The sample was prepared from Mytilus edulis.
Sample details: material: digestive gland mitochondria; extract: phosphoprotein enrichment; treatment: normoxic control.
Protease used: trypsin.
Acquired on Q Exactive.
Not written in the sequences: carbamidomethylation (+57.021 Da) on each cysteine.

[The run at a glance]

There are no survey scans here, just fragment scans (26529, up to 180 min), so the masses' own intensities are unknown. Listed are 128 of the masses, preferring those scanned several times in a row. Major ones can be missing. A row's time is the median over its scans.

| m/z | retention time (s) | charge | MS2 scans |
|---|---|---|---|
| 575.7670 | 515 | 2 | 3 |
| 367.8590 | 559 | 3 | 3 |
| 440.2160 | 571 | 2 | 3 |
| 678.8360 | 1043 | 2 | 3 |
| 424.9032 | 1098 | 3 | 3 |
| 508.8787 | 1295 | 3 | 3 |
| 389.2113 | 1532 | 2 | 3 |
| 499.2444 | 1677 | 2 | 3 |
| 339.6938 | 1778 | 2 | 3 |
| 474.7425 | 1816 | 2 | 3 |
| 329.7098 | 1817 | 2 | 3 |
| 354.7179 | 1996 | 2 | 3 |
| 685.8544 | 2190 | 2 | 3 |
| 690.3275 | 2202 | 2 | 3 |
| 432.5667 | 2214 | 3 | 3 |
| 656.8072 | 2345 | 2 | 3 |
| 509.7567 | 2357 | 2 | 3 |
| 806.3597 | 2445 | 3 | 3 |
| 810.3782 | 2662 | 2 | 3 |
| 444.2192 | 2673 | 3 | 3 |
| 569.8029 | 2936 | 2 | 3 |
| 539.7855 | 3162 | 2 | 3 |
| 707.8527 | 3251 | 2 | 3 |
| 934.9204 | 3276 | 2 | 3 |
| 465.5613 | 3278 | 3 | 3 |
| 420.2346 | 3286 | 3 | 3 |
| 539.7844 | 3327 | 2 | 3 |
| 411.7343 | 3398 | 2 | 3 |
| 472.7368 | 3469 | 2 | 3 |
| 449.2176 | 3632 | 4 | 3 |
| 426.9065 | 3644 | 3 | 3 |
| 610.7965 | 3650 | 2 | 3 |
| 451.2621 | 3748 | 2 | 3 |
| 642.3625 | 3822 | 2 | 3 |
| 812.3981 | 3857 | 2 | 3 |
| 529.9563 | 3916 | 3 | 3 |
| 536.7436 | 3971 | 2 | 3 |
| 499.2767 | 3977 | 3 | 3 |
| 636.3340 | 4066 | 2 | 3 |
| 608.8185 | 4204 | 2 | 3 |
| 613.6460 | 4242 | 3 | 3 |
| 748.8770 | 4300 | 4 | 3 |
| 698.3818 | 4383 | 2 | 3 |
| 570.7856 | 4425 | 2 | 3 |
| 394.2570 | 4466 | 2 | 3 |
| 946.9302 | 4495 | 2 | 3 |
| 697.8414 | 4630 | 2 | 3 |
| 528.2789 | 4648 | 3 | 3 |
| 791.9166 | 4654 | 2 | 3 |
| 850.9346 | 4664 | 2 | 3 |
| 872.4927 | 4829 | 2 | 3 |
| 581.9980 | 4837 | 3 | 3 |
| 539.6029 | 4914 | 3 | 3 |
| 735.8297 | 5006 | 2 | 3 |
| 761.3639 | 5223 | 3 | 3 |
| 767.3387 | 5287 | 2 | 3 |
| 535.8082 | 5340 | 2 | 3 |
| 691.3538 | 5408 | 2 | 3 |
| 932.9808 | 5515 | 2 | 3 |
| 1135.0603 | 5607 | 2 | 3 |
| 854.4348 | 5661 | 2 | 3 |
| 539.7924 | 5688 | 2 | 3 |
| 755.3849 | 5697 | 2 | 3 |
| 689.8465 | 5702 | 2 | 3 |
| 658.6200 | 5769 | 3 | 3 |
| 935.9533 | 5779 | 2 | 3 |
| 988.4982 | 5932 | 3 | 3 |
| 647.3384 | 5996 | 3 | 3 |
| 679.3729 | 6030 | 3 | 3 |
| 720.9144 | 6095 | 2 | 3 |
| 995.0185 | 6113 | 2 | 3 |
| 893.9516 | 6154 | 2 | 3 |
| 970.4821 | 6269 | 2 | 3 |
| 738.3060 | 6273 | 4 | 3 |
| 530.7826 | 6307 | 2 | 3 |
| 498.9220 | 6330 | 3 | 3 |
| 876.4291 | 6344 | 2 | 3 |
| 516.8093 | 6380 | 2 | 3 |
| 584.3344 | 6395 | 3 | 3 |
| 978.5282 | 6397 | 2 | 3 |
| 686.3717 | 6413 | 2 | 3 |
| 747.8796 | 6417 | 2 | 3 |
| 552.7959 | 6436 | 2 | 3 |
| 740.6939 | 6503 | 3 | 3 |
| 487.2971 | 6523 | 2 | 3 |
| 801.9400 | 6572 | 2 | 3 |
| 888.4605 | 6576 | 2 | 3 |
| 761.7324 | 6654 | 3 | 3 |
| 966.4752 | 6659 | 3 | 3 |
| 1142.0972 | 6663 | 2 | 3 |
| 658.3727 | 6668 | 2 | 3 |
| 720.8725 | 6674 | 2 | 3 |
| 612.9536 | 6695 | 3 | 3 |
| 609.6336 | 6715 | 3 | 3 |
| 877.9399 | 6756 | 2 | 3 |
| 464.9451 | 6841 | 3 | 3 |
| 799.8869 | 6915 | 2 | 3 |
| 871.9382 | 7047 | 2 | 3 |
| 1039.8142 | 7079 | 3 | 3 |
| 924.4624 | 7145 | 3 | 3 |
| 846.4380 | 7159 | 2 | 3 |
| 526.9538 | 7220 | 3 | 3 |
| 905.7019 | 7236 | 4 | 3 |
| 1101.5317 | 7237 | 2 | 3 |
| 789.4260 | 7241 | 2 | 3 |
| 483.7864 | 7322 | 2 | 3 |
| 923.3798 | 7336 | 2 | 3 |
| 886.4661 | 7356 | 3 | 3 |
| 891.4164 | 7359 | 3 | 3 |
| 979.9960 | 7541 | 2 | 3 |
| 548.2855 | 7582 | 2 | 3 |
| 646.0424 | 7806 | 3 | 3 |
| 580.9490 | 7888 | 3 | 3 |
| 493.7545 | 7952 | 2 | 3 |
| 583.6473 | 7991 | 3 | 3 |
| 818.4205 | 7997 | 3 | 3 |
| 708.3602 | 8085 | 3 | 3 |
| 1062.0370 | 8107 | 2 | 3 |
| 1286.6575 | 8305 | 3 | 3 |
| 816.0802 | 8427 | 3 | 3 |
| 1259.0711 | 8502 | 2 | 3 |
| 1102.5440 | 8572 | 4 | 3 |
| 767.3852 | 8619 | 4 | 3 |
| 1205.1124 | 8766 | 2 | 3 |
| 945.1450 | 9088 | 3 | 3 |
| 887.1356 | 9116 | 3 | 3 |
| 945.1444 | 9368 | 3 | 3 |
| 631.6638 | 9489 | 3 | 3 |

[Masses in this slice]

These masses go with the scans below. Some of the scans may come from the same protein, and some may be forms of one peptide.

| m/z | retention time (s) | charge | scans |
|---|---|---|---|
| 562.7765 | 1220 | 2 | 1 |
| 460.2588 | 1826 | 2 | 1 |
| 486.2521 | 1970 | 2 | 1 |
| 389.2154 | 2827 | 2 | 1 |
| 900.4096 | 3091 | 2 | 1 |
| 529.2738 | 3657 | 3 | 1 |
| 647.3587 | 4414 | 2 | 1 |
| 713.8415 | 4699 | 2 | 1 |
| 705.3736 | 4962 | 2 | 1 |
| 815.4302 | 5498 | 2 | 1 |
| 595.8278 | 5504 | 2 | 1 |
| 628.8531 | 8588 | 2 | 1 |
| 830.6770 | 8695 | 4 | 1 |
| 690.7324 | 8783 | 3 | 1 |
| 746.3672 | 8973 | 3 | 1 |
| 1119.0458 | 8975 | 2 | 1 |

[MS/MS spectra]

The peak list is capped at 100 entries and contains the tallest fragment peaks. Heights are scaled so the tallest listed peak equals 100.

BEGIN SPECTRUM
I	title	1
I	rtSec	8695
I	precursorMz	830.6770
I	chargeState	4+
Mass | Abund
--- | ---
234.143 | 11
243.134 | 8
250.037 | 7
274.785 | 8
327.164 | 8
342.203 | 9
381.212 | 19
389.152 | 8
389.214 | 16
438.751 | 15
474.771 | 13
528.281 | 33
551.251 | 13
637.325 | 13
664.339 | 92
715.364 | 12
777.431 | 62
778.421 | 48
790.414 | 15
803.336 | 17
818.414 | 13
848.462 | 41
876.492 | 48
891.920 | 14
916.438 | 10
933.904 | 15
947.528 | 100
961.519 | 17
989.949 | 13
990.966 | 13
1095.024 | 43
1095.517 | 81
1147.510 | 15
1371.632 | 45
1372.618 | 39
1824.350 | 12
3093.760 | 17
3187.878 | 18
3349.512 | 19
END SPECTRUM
Peptide call: VAHENIIVALAPLLENNHPTQEICDFFSK [90%]
Protein: C-Maf-inducing protein (MEDL_776, A0A8S3PPE3)
Assignments: {"234.143": "y2", "243.134": "int LE", "327.164": "int PTQ", "381.212": "y3", "389.214": "b7^2+", "438.751": "b8^2+", "528.281": "y4", "551.251": "b5", "664.339": "b6", "777.431": "b7", "803.336": "y6", "876.492": "b8", "916.438": "y7", "947.528": "b9", "989.949": "y16^2+", "1095.024": "y18^2+", "1095.517": "y18^2+ iso1", "1371.632": "y11"}

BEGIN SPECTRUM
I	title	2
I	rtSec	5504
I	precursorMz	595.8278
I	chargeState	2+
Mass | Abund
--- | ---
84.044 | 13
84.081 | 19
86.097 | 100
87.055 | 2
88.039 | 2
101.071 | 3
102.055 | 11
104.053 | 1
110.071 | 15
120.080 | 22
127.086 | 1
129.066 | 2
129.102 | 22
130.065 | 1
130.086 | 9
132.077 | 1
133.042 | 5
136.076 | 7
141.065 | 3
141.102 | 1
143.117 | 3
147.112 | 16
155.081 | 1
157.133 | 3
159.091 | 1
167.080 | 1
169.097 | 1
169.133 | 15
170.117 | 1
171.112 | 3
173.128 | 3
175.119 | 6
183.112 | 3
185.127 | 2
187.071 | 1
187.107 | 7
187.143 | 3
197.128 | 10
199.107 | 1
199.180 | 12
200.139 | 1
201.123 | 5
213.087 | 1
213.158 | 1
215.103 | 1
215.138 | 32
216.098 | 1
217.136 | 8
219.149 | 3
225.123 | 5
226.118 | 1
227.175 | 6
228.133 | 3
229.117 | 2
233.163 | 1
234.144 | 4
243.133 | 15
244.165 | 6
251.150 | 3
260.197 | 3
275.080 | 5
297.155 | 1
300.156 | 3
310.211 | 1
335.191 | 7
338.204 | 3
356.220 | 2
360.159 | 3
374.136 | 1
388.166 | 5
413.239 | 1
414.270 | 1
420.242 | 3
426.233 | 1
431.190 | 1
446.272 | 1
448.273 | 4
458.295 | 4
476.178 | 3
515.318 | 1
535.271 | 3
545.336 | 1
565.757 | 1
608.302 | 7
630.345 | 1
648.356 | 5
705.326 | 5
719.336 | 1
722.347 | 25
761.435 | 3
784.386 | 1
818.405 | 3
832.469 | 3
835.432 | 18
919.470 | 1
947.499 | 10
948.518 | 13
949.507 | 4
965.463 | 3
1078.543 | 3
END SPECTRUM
Peptide call: ELLLNCLTSK [99%]
Protein: EPS8 (MEDL_2286, A0A8S3PSI6)
Assignments: {"84.044": "E-H2O immonium", "84.081": "K-NH3 immonium", "86.097": "L/I immonium", "87.055": "N immonium", "102.055": "a1", "129.102": "y1-H2O", "130.086": "y1-NH3", "133.042": "C(cam) immonium", "147.112": "y1", "199.180": "int LL-CO", "200.139": "int LN-CO", "215.138": "a2", "225.123": "b2-H2O", "227.175": "int LL", "228.133": "int LN", "234.144": "y2", "243.133": "b2", "275.080": "int NC", "335.191": "y3", "338.204": "b3-H2O", "356.220": "b3", "388.166": "int LNC", "448.273": "y4", "608.302": "y5", "705.326": "y6-NH3", "722.347": "y6", "818.405": "y7-NH3", "835.432": "y7", "948.518": "y8"}

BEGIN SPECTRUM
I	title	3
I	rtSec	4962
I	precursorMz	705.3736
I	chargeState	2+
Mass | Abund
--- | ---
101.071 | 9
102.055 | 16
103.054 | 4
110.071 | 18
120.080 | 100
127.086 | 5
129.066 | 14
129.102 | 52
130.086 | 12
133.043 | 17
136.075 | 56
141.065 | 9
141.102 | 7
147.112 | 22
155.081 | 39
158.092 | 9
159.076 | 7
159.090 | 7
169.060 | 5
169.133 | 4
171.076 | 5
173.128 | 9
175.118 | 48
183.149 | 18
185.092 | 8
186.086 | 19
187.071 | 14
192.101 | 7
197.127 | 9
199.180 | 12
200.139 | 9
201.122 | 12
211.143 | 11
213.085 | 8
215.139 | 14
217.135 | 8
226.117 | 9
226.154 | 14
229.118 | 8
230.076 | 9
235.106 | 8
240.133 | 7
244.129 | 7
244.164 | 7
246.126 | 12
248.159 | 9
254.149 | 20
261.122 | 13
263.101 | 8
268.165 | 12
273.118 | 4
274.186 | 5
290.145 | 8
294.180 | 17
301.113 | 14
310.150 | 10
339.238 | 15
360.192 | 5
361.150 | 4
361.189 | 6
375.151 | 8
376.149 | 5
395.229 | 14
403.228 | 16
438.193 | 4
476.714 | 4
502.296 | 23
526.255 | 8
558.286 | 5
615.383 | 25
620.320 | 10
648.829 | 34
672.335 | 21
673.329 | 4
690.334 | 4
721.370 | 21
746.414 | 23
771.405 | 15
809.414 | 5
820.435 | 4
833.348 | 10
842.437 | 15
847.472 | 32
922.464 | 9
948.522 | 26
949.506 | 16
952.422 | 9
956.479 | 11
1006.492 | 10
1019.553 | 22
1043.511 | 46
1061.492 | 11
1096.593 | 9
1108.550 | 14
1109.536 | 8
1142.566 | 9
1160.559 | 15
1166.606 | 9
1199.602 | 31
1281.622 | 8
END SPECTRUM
Peptide call: LPGVSNAVNYTFK [99%]
Protein: Uncharacterized protein (MEDL_50514, A0A8S3U353)
Assignments: {"120.080": "F immonium", "129.102": "y1-H2O", "130.086": "y1-NH3", "136.075": "Y immonium", "147.112": "y1", "183.149": "a2", "211.143": "b2", "226.117": "int GVS-H2O", "244.129": "int GVS", "254.149": "int PGV", "268.165": "b3", "273.118": "int SNA", "294.180": "y2", "395.229": "y3", "558.286": "y4", "648.829": "y12^2+", "672.335": "y5", "771.405": "y6", "842.437": "y7", "956.479": "y8", "1043.511": "y9", "1199.602": "y11"}

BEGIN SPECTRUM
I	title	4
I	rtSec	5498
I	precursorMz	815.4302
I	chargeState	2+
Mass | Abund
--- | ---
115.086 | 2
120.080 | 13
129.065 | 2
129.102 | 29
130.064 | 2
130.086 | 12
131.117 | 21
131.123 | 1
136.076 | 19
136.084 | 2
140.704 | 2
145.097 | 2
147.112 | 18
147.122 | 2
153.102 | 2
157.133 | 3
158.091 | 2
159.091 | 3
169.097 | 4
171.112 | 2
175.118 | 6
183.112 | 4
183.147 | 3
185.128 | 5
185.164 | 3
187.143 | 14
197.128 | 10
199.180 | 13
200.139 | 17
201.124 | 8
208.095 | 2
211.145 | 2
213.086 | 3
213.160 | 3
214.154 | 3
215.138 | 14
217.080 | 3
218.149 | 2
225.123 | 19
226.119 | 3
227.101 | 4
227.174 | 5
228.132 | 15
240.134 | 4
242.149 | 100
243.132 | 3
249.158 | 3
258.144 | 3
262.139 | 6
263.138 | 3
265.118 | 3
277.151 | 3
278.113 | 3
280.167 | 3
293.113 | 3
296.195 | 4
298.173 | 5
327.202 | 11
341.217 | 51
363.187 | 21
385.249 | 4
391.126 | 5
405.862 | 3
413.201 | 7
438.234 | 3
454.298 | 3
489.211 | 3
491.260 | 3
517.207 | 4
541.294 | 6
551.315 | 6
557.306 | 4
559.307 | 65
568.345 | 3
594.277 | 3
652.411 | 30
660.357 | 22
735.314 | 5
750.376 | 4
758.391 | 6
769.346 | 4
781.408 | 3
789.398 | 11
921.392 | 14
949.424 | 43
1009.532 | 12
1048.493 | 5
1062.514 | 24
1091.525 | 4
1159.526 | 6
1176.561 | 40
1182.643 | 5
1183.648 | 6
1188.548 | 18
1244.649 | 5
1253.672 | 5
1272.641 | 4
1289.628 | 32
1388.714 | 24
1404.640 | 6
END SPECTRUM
Peptide call: LQVLNLCETPVTDK [99%]
Protein: C-Maf-inducing protein (MEDL_776, A0A8S3PPE3)
Assignments: {"129.102": "y1-H2O", "130.086": "y1-NH3", "147.112": "y1", "183.112": "int VT-H2O", "185.164": "int VL-CO", "197.128": "int PV", "200.139": "int QV-CO", "201.124": "int VT", "213.160": "int VL", "214.154": "a2", "217.080": "int TD", "225.123": "b2-NH3", "228.132": "int QV", "242.149": "b2", "262.139": "y2", "280.167": "int TPV-H2O", "298.173": "int TPV", "327.202": "int VLN", "341.217": "b3", "363.187": "y3", "391.126": "int CET", "413.201": "int PVTD", "454.298": "b4", "517.207": "int NLCE", "541.294": "y5-H2O", "551.315": "b5-NH3", "559.307": "y5", "568.345": "b5", "660.357": "y6", "750.376": "y13-NH3^2+", "789.398": "y7", "949.424": "y8", "1062.514": "y9", "1159.526": "y10-NH3", "1176.561": "y10", "1289.628": "y11", "1388.714": "y12"}

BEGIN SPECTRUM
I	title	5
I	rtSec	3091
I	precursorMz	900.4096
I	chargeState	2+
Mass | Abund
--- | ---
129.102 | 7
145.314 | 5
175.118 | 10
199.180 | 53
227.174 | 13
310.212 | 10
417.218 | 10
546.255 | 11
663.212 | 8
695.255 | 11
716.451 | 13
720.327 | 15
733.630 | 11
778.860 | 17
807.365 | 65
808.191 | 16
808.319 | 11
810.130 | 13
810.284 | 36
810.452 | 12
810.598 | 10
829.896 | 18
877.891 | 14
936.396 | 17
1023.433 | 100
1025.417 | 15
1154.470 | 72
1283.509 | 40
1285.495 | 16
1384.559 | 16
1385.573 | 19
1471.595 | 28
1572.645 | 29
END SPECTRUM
Peptide call: LLTSTEMSESSSENQR with an M+1 precursor [99%]
Protein: Uncharacterized protein (MEDL_50514, A0A8S3U353)
Assignments: {"175.118": "y1", "199.180": "a2", "227.174": "b2", "310.212": "b3-H2O", "417.218": "y3", "546.255": "y4", "720.327": "y6", "807.365": "y7", "936.396": "y8", "1023.433": "y9", "1154.470": "y10", "1283.509": "y11", "1384.559": "y12", "1385.573": "y12 iso1", "1471.595": "y13", "1572.645": "y14"}

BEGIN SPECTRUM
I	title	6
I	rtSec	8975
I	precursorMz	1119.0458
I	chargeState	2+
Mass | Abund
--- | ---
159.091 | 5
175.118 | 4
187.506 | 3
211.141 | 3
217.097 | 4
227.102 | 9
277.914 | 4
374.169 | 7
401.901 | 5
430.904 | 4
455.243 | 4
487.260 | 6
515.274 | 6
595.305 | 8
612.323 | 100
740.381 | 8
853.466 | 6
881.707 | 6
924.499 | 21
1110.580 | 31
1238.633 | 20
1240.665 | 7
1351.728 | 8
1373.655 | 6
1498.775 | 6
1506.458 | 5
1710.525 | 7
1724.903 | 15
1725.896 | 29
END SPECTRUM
Peptide call: FDYSPEFLQWALQPPGWR [99%]
Protein: Glycylpeptide N-tetradecanoyltransferase (MEDL_43, A0A8S3PP09)
Assignments: {"159.091": "W immonium", "175.118": "y1", "227.102": "int PE", "374.169": "int PEF", "515.274": "y4", "595.305": "y5-NH3", "612.323": "y5", "740.381": "y6", "853.466": "y7", "924.499": "y8", "1110.580": "y9", "1238.633": "y10", "1351.728": "y11", "1498.775": "y12", "1724.903": "y14", "1725.896": "y14 iso1"}

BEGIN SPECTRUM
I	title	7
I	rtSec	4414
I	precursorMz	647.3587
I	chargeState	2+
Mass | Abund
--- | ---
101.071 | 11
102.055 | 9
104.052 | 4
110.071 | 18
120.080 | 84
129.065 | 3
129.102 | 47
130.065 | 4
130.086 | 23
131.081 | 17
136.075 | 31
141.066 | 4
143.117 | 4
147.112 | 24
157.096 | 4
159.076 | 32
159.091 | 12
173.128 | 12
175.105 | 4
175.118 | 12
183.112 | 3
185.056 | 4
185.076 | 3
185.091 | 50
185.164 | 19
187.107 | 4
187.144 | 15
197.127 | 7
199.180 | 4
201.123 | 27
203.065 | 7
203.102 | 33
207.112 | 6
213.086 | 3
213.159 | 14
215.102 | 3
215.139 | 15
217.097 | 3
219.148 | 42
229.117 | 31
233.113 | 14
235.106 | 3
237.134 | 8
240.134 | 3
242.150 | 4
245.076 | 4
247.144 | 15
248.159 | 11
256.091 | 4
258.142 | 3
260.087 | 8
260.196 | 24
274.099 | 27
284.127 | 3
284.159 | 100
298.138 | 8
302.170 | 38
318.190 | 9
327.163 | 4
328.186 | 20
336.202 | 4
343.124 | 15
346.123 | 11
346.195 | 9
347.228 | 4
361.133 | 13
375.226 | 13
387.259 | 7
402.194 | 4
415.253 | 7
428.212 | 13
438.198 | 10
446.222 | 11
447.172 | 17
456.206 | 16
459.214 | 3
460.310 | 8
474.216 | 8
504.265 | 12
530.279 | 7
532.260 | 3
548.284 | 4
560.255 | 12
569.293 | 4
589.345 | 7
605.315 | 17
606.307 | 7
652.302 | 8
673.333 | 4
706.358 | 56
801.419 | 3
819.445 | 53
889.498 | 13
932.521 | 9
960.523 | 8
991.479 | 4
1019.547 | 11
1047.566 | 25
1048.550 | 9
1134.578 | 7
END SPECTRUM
Peptide call: VFSASNVELVTK [99%]
Protein: ANKRD13 (MEDL_49859, A0A8S3U4B5)
Assignments: {"102.055": "E immonium", "120.080": "F immonium", "129.102": "y1-H2O", "130.086": "y1-NH3", "147.112": "y1", "219.148": "a2", "247.144": "b2", "248.159": "y2", "336.202": "y6-NH3^2+", "347.228": "y3", "460.310": "y4", "589.345": "y5", "889.498": "y8", "960.523": "y9", "1047.566": "y10"}
Probably mixed in: TGDSLITTEDLK, charge 2, m/z 646.83; its peaks: b2 159.076, y2 260.196, b4 361.133, b5 474.216, y4 504.265, y5 605.315, y6 706.358, y7 819.445, y8 932.521, y10 1134.578

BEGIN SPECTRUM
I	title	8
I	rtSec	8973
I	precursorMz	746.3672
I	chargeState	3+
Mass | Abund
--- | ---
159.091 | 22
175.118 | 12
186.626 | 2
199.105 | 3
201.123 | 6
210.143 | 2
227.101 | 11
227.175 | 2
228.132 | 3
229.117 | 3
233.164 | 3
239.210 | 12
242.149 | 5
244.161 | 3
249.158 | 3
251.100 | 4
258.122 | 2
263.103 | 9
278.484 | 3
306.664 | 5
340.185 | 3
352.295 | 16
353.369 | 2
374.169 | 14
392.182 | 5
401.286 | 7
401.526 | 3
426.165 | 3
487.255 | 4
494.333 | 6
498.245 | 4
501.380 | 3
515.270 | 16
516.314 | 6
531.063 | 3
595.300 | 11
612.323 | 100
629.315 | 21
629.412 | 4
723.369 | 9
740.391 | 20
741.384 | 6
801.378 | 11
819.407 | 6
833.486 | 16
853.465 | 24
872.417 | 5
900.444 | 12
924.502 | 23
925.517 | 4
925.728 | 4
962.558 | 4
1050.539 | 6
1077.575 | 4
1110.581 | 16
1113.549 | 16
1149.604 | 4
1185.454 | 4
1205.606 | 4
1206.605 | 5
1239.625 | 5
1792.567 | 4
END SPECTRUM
Same neutral mass as scan 6, in a different charge state and at about the same time. Shared peaks include that scan's y1, y4, y5, y7, y8 and y9.
Peptide call: FDYSPEFLQWALQPPGWR [99%]
Protein: Glycylpeptide N-tetradecanoyltransferase (MEDL_43, A0A8S3PP09)
Assignments: {"159.091": "W immonium", "175.118": "y1", "199.105": "int PE-CO", "227.101": "int PE", "242.149": "int LQ", "251.100": "int YS", "258.122": "int WA", "263.103": "b2", "306.664": "y5^2+", "374.169": "int PEF", "426.165": "b3", "487.255": "int PEFL", "498.245": "y4-NH3", "515.270": "y4", "595.300": "y5-NH3", "612.323": "y5", "741.384": "y12-NH3^2+", "853.465": "y7", "924.502": "y8", "1110.581": "y9"}

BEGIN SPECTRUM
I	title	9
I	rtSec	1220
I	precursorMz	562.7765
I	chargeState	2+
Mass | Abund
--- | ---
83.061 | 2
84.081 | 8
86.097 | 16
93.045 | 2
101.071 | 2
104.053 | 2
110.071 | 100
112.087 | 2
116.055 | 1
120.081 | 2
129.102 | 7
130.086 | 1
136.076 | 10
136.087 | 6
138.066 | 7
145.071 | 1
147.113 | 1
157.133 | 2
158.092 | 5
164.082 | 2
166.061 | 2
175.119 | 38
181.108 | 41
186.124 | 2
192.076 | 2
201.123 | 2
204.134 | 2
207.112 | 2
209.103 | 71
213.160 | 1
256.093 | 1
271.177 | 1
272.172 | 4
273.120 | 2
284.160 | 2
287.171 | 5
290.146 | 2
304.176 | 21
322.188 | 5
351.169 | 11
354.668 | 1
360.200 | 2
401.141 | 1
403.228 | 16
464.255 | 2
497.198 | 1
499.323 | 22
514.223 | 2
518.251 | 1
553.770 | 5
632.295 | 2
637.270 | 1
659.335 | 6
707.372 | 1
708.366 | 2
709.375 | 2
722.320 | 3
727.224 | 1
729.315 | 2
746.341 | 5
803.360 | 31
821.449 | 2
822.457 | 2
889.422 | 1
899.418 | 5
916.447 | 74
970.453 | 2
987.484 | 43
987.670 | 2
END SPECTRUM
Peptide call: HALGNNDIDR [99%]
Protein: ECI1_2 (MEDL_64476, A0A8S3V8X7)
Assignments: {"86.097": "L/I immonium", "110.071": "H immonium", "112.087": "R-NH3 immonium", "158.092": "y1-NH3", "175.119": "y1", "181.108": "a2", "209.103": "b2", "273.120": "y2-NH3", "290.146": "y2", "304.176": "b3-H2O", "322.188": "b3", "401.141": "int GNND", "403.228": "y3", "518.251": "y4", "553.770": "prec-H2O^2+", "632.295": "y5", "722.320": "b7", "729.315": "y6-NH3", "746.341": "y6", "803.360": "y7", "899.418": "y8-NH3", "916.447": "y8", "970.453": "y9-NH3", "987.484": "y9"}

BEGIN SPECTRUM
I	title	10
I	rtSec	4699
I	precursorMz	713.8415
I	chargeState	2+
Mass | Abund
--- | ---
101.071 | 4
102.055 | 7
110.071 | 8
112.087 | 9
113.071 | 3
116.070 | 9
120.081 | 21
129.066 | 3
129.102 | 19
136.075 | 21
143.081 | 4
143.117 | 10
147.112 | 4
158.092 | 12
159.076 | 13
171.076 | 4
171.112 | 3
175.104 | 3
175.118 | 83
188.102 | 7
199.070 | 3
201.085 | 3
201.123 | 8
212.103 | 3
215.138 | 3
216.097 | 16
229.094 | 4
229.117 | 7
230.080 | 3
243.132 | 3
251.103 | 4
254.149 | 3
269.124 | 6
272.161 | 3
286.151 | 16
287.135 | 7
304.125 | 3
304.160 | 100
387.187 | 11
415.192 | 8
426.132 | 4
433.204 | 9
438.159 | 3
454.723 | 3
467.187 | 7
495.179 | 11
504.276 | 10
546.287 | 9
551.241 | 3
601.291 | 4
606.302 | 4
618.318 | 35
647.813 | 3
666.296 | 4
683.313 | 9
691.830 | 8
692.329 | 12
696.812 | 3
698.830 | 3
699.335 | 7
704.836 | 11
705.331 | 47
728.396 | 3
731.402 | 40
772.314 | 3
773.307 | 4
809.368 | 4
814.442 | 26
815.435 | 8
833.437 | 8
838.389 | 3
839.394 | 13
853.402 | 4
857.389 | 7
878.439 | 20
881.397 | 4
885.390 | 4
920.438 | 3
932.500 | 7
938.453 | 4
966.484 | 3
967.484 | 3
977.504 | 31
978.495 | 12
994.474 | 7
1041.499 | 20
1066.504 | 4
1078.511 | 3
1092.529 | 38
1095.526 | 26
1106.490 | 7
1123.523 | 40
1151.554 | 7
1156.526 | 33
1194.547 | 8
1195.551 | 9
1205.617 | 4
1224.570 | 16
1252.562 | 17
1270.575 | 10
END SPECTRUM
Peptide call: no confident match

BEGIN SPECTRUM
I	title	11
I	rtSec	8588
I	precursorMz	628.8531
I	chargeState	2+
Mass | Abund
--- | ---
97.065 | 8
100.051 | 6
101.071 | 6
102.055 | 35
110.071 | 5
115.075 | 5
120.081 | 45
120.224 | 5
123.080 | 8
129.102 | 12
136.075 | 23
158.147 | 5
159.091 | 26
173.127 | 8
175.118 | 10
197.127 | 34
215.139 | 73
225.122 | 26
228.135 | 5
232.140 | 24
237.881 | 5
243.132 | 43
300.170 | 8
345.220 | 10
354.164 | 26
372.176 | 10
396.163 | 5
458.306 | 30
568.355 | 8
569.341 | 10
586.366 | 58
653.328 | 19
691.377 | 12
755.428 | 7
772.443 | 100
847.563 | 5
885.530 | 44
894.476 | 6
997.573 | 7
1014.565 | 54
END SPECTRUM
Peptide call: ELELWQLLGR [99%]
Protein: EPS8 (MEDL_2286, A0A8S3PSI6)
Assignments: {"101.071": "Q immonium", "102.055": "a1", "159.091": "W immonium", "175.118": "y1", "215.139": "a2", "225.122": "b2-H2O", "232.140": "y2", "243.132": "b2", "300.170": "int LW", "345.220": "y3", "354.164": "b3-H2O", "372.176": "b3", "458.306": "y4", "569.341": "y5-NH3", "586.366": "y5", "653.328": "b5-H2O", "755.428": "y6-NH3", "772.443": "y6", "885.530": "y7", "894.476": "b7-H2O", "1014.565": "y8"}

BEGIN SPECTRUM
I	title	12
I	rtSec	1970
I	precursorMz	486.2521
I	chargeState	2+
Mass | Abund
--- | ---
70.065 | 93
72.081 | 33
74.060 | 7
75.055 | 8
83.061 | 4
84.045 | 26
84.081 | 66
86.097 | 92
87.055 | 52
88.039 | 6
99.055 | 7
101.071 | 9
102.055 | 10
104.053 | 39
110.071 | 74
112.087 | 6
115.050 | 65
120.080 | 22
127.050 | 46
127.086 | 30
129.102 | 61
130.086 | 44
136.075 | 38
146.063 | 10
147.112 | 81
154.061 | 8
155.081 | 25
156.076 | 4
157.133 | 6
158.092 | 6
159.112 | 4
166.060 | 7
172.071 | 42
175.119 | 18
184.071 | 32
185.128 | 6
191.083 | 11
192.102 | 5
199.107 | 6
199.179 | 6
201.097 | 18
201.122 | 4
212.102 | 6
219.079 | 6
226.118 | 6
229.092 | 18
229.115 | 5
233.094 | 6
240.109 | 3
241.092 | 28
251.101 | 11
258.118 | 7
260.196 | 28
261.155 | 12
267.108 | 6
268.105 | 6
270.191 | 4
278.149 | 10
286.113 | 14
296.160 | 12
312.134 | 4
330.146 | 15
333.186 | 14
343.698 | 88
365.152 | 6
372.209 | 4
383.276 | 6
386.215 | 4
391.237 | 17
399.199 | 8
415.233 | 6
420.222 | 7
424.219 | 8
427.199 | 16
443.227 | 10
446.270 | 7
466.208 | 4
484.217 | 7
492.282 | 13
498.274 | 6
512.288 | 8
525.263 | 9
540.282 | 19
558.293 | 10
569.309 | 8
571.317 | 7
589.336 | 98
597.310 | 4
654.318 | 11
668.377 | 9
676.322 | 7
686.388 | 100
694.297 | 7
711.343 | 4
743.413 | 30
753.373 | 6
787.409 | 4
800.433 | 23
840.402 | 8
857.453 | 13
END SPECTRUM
Peptide call: GGGGGPPTMIK [99%]
Protein: NADH dehydrogenase [ubiquinone] 1 beta subcomplex subunit 5, mitochondrial (MEDL_55364, A0A8S3UKI9)
Assignments: {"70.065": "P immonium", "74.060": "T immonium", "84.081": "K-NH3 immonium", "86.097": "L/I immonium", "87.055": "a2", "104.053": "M immonium", "115.050": "b2", "127.086": "int GP-CO", "129.102": "y1-H2O", "130.086": "y1-NH3", "147.112": "y1", "154.061": "b3-H2O", "155.081": "int GP", "172.071": "b3", "199.107": "int PT", "201.097": "a4", "212.102": "int GGP", "229.092": "b4", "233.094": "int TM", "258.118": "a5", "260.196": "y2", "268.105": "b5-H2O", "278.149": "int PPT-H2O", "286.113": "b5", "296.160": "int PPT", "312.134": "int PTM-H2O", "330.146": "int PTM", "343.698": "y6^2+", "365.152": "b6-H2O", "372.209": "y7^2+", "391.237": "y3", "420.222": "y9-H2O^2+", "427.199": "int PPTM", "492.282": "y4", "540.282": "int PPTMI", "589.336": "y5", "668.377": "y6-H2O", "686.388": "y6", "694.297": "b9-H2O", "743.413": "y7", "800.433": "y8", "857.453": "y9"}

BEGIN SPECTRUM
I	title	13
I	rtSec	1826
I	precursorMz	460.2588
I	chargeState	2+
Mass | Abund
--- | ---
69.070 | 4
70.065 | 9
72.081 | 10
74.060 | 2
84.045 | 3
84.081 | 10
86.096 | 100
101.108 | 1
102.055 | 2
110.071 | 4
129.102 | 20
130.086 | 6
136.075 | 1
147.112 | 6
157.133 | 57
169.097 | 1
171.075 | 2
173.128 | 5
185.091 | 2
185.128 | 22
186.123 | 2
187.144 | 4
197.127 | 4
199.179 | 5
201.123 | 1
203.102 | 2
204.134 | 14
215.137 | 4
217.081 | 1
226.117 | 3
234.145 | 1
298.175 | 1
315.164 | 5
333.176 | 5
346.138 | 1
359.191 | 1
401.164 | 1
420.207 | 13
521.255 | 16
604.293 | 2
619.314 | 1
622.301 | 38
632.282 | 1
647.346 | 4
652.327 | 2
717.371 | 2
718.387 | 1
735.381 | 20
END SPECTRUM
Peptide call: ALITTSEGK [99%]
Protein: ECI1_2 (MEDL_64476, A0A8S3V8X7)
Assignments: {"74.060": "T immonium", "84.045": "E-H2O immonium", "84.081": "K-NH3 immonium", "86.096": "L/I immonium", "101.108": "K immonium", "102.055": "E immonium", "129.102": "y1-H2O", "130.086": "y1-NH3", "147.112": "y1", "157.133": "a2", "185.091": "int TT-H2O", "185.128": "b2", "186.123": "y2-H2O", "187.144": "int IT-CO", "197.127": "int IT-H2O", "203.102": "int TT", "204.134": "y2", "215.137": "int IT", "217.081": "int SE", "315.164": "y3-H2O", "333.176": "y3", "359.191": "y7-H2O^2+", "420.207": "y4", "521.255": "y5", "604.293": "y6-H2O", "622.301": "y6", "717.371": "y7-H2O", "735.381": "y7"}

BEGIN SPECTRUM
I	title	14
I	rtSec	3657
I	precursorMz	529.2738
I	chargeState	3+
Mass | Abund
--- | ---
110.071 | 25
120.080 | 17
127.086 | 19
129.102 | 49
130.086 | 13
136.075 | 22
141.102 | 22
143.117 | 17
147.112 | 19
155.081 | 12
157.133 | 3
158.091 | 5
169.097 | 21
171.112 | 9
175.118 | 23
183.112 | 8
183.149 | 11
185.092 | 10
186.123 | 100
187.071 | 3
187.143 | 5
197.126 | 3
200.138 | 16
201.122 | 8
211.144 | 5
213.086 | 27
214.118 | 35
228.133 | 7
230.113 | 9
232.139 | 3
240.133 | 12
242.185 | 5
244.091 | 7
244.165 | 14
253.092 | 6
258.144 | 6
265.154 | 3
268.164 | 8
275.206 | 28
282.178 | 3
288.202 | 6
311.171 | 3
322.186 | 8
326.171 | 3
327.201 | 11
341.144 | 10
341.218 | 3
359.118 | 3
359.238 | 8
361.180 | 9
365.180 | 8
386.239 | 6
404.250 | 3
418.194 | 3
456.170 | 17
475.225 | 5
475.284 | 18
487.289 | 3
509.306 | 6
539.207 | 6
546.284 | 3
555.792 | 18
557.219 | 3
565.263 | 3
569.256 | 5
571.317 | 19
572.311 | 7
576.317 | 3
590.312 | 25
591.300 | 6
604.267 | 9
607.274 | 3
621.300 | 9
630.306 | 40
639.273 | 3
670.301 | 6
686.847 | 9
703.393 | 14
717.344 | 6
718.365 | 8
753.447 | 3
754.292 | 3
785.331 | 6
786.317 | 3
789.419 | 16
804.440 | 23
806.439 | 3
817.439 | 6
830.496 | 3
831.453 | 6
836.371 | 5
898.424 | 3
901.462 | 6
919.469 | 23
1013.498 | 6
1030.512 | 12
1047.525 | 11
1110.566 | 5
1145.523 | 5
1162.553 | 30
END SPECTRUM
Peptide call: NVLPDQDTLDAEKK [99%]
Protein: Thymosin beta (MEDL_22125, A0A8S3RLW7)
Assignments: {"129.102": "y1-H2O", "130.086": "y1-NH3", "147.112": "y1", "186.123": "a2", "214.118": "b2", "275.206": "y2", "326.171": "int LPD", "327.201": "b3", "341.144": "int PDQ", "359.118": "int DQD", "386.239": "y3-H2O", "404.250": "y3", "456.170": "int PDQD", "475.284": "y4", "557.219": "int PDQDT", "590.312": "y5", "621.300": "y11-H2O^2+", "630.306": "y11^2+", "670.301": "int PDQDTL", "686.847": "y12^2+", "703.393": "y6", "804.440": "y7", "901.462": "y8-H2O", "919.469": "y8", "1047.525": "y9", "1145.523": "y10-NH3", "1162.553": "y10"}

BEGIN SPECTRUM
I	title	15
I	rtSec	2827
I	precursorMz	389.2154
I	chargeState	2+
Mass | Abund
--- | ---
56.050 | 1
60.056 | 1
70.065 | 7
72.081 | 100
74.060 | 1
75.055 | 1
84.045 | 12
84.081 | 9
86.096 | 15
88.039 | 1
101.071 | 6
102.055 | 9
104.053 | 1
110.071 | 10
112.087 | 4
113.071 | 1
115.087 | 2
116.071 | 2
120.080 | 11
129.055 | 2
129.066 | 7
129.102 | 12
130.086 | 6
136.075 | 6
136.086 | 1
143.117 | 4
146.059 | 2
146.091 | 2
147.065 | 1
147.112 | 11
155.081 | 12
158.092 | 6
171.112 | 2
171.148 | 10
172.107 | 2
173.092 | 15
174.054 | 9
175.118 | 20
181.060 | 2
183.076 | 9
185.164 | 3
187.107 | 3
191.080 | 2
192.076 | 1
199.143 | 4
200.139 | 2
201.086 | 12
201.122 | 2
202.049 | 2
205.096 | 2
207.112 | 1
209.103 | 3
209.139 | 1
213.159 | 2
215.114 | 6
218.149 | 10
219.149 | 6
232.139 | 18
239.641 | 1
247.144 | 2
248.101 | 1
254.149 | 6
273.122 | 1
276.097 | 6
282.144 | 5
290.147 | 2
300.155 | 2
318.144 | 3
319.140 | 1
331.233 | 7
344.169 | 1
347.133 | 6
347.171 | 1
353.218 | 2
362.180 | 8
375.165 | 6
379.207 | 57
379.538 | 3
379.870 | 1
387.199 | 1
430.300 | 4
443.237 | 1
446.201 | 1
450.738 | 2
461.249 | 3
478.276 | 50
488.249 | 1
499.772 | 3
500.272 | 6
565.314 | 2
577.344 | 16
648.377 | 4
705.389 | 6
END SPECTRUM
Peptide call: EAVVFGR [99%]
Protein: ECI1_2 (MEDL_64476, A0A8S3V8X7)
Assignments: {"72.081": "V immonium", "84.045": "E-H2O immonium", "102.055": "a1", "112.087": "R-NH3 immonium", "120.080": "F immonium", "143.117": "int AV-CO", "158.092": "y1-NH3", "171.112": "int AV", "171.148": "int VV-CO", "173.092": "a2", "175.118": "y1", "183.076": "b2-H2O", "199.143": "int VV", "201.086": "b2", "205.096": "int FG", "215.114": "y2-NH3", "219.149": "int VF-CO", "232.139": "y2", "239.641": "y4^2+", "247.144": "int VF", "282.144": "b3-H2O", "300.155": "b3", "362.180": "y3-NH3", "379.207": "y3", "461.249": "y4-NH3", "478.276": "y4", "577.344": "y5", "648.377": "y6"}

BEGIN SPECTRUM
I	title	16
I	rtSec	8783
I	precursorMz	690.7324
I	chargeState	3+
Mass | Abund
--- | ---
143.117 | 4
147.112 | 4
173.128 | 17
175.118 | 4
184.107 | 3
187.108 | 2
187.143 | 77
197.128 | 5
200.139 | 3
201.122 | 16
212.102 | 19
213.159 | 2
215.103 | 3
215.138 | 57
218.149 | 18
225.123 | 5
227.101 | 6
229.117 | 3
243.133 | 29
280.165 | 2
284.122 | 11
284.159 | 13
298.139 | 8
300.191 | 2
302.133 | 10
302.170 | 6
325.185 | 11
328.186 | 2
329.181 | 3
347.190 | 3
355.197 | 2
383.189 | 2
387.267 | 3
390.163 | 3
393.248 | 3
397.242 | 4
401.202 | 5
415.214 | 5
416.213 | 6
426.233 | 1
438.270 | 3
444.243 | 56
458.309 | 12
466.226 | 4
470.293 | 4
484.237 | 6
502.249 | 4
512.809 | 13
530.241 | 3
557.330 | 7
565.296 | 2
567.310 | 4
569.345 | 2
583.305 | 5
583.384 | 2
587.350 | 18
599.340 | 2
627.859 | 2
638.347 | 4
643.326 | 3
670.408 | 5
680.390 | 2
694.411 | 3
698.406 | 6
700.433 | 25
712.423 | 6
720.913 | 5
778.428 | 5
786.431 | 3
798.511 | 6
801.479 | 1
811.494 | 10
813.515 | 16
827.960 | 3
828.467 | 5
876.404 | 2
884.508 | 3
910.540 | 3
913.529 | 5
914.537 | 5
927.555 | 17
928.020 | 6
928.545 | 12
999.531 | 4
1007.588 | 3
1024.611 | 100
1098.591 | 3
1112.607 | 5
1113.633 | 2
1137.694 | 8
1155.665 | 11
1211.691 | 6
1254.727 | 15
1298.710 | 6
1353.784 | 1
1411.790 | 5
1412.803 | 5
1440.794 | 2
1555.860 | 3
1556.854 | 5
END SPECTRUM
Peptide call: TLSLVDSVVELDKLIPEAK with an M+1 precursor [99%]
Protein: ECI1_2 (MEDL_64476, A0A8S3V8X7)
Assignments: {"147.112": "y1", "187.143": "a2", "197.128": "b2-H2O", "200.139": "y2-H2O", "201.122": "y2-NH3", "215.138": "b2", "218.149": "y2", "284.122": "int VDS-H2O", "284.159": "b3-H2O", "298.139": "int PEA", "300.191": "int SLV", "302.133": "int VDS", "302.170": "b3", "328.186": "int LVD", "329.181": "y3-H2O", "347.190": "y3", "397.242": "b4-H2O", "401.202": "int VDSV", "415.214": "int SLVD", "426.233": "y4-H2O", "444.243": "y4", "470.293": "int LDKL", "557.330": "y5", "627.859": "y11^2+", "670.408": "y6", "720.913": "y13^2+", "778.428": "y14^2+", "798.511": "y7", "827.960": "y15^2+", "828.467": "y15^2+ iso1", "884.508": "y16^2+", "913.529": "y8", "914.537": "y8 iso1", "928.020": "y17^2+", "1155.665": "y10", "1254.727": "y11", "1353.784": "y12", "1555.860": "y14", "1556.854": "y14 iso1"}

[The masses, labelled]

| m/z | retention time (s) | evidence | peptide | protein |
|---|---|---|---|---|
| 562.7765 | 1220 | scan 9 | HALGNNDIDR | ECI1_2 (A0A8S3V8X7) |
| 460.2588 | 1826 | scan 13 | ALITTSEGK | ECI1_2 (A0A8S3V8X7) |
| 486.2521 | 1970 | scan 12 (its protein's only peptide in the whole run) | GGGGGPPTMIK | NADH dehydrogenase [ubiquinone] 1 beta subcomplex subunit 5, mitochondrial (A0A8S3UKI9) (rests on one peptide) |
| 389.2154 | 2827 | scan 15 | EAVVFGR | ECI1_2 (A0A8S3V8X7) |
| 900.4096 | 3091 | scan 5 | LLTSTEMSESSSENQR with an M+1 precursor | Uncharacterized protein (A0A8S3U353) |
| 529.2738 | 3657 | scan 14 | NVLPDQDTLDAEKK | Thymosin beta (A0A8S3RLW7) |
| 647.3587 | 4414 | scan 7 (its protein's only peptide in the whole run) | VFSASNVELVTK | ANKRD13 (A0A8S3U4B5) (rests on one peptide) |
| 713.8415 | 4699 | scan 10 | unlabelled | - |
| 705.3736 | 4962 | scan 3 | LPGVSNAVNYTFK | Uncharacterized protein (A0A8S3U353) |
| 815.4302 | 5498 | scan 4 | LQVLNLCETPVTDK | C-Maf-inducing protein (A0A8S3PPE3) |
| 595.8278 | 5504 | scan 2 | ELLLNCLTSK | EPS8 (A0A8S3PSI6) |
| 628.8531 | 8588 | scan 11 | ELELWQLLGR | EPS8 (A0A8S3PSI6) |
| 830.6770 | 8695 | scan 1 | VAHENIIVALAPLLENNHPTQEICDFFSK | C-Maf-inducing protein (A0A8S3PPE3) |
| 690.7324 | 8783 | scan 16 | TLSLVDSVVELDKLIPEAK with an M+1 precursor | ECI1_2 (A0A8S3V8X7) |
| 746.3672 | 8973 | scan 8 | FDYSPEFLQWALQPPGWR | Glycylpeptide N-tetradecanoyltransferase (A0A8S3PP09) |
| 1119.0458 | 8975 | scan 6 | FDYSPEFLQWALQPPGWR | Glycylpeptide N-tetradecanoyltransferase (A0A8S3PP09) |

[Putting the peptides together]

- Scans 1 and 4: 2 peptides of C-Maf-inducing protein (MEDL_776, A0A8S3PPE3). These scans cover residues 262-290 and 694-707 of its 754 residues.
- Scans 2 and 11: 2 peptides of EPS8 (MEDL_2286, A0A8S3PSI6). These scans cover residues 80-99 of its 273 residues.
- Scans 3 and 5: 2 peptides of Uncharacterized protein (MEDL_50514, A0A8S3U353). These scans cover residues 149-161 and 310-325 of its 419 residues.
- Scans 9, 13, 15 and 16: 4 peptides of ECI1_2 (MEDL_64476, A0A8S3V8X7). These scans cover residues 51-59, 161-167, 176-194 and 199-208 of its 228 residues.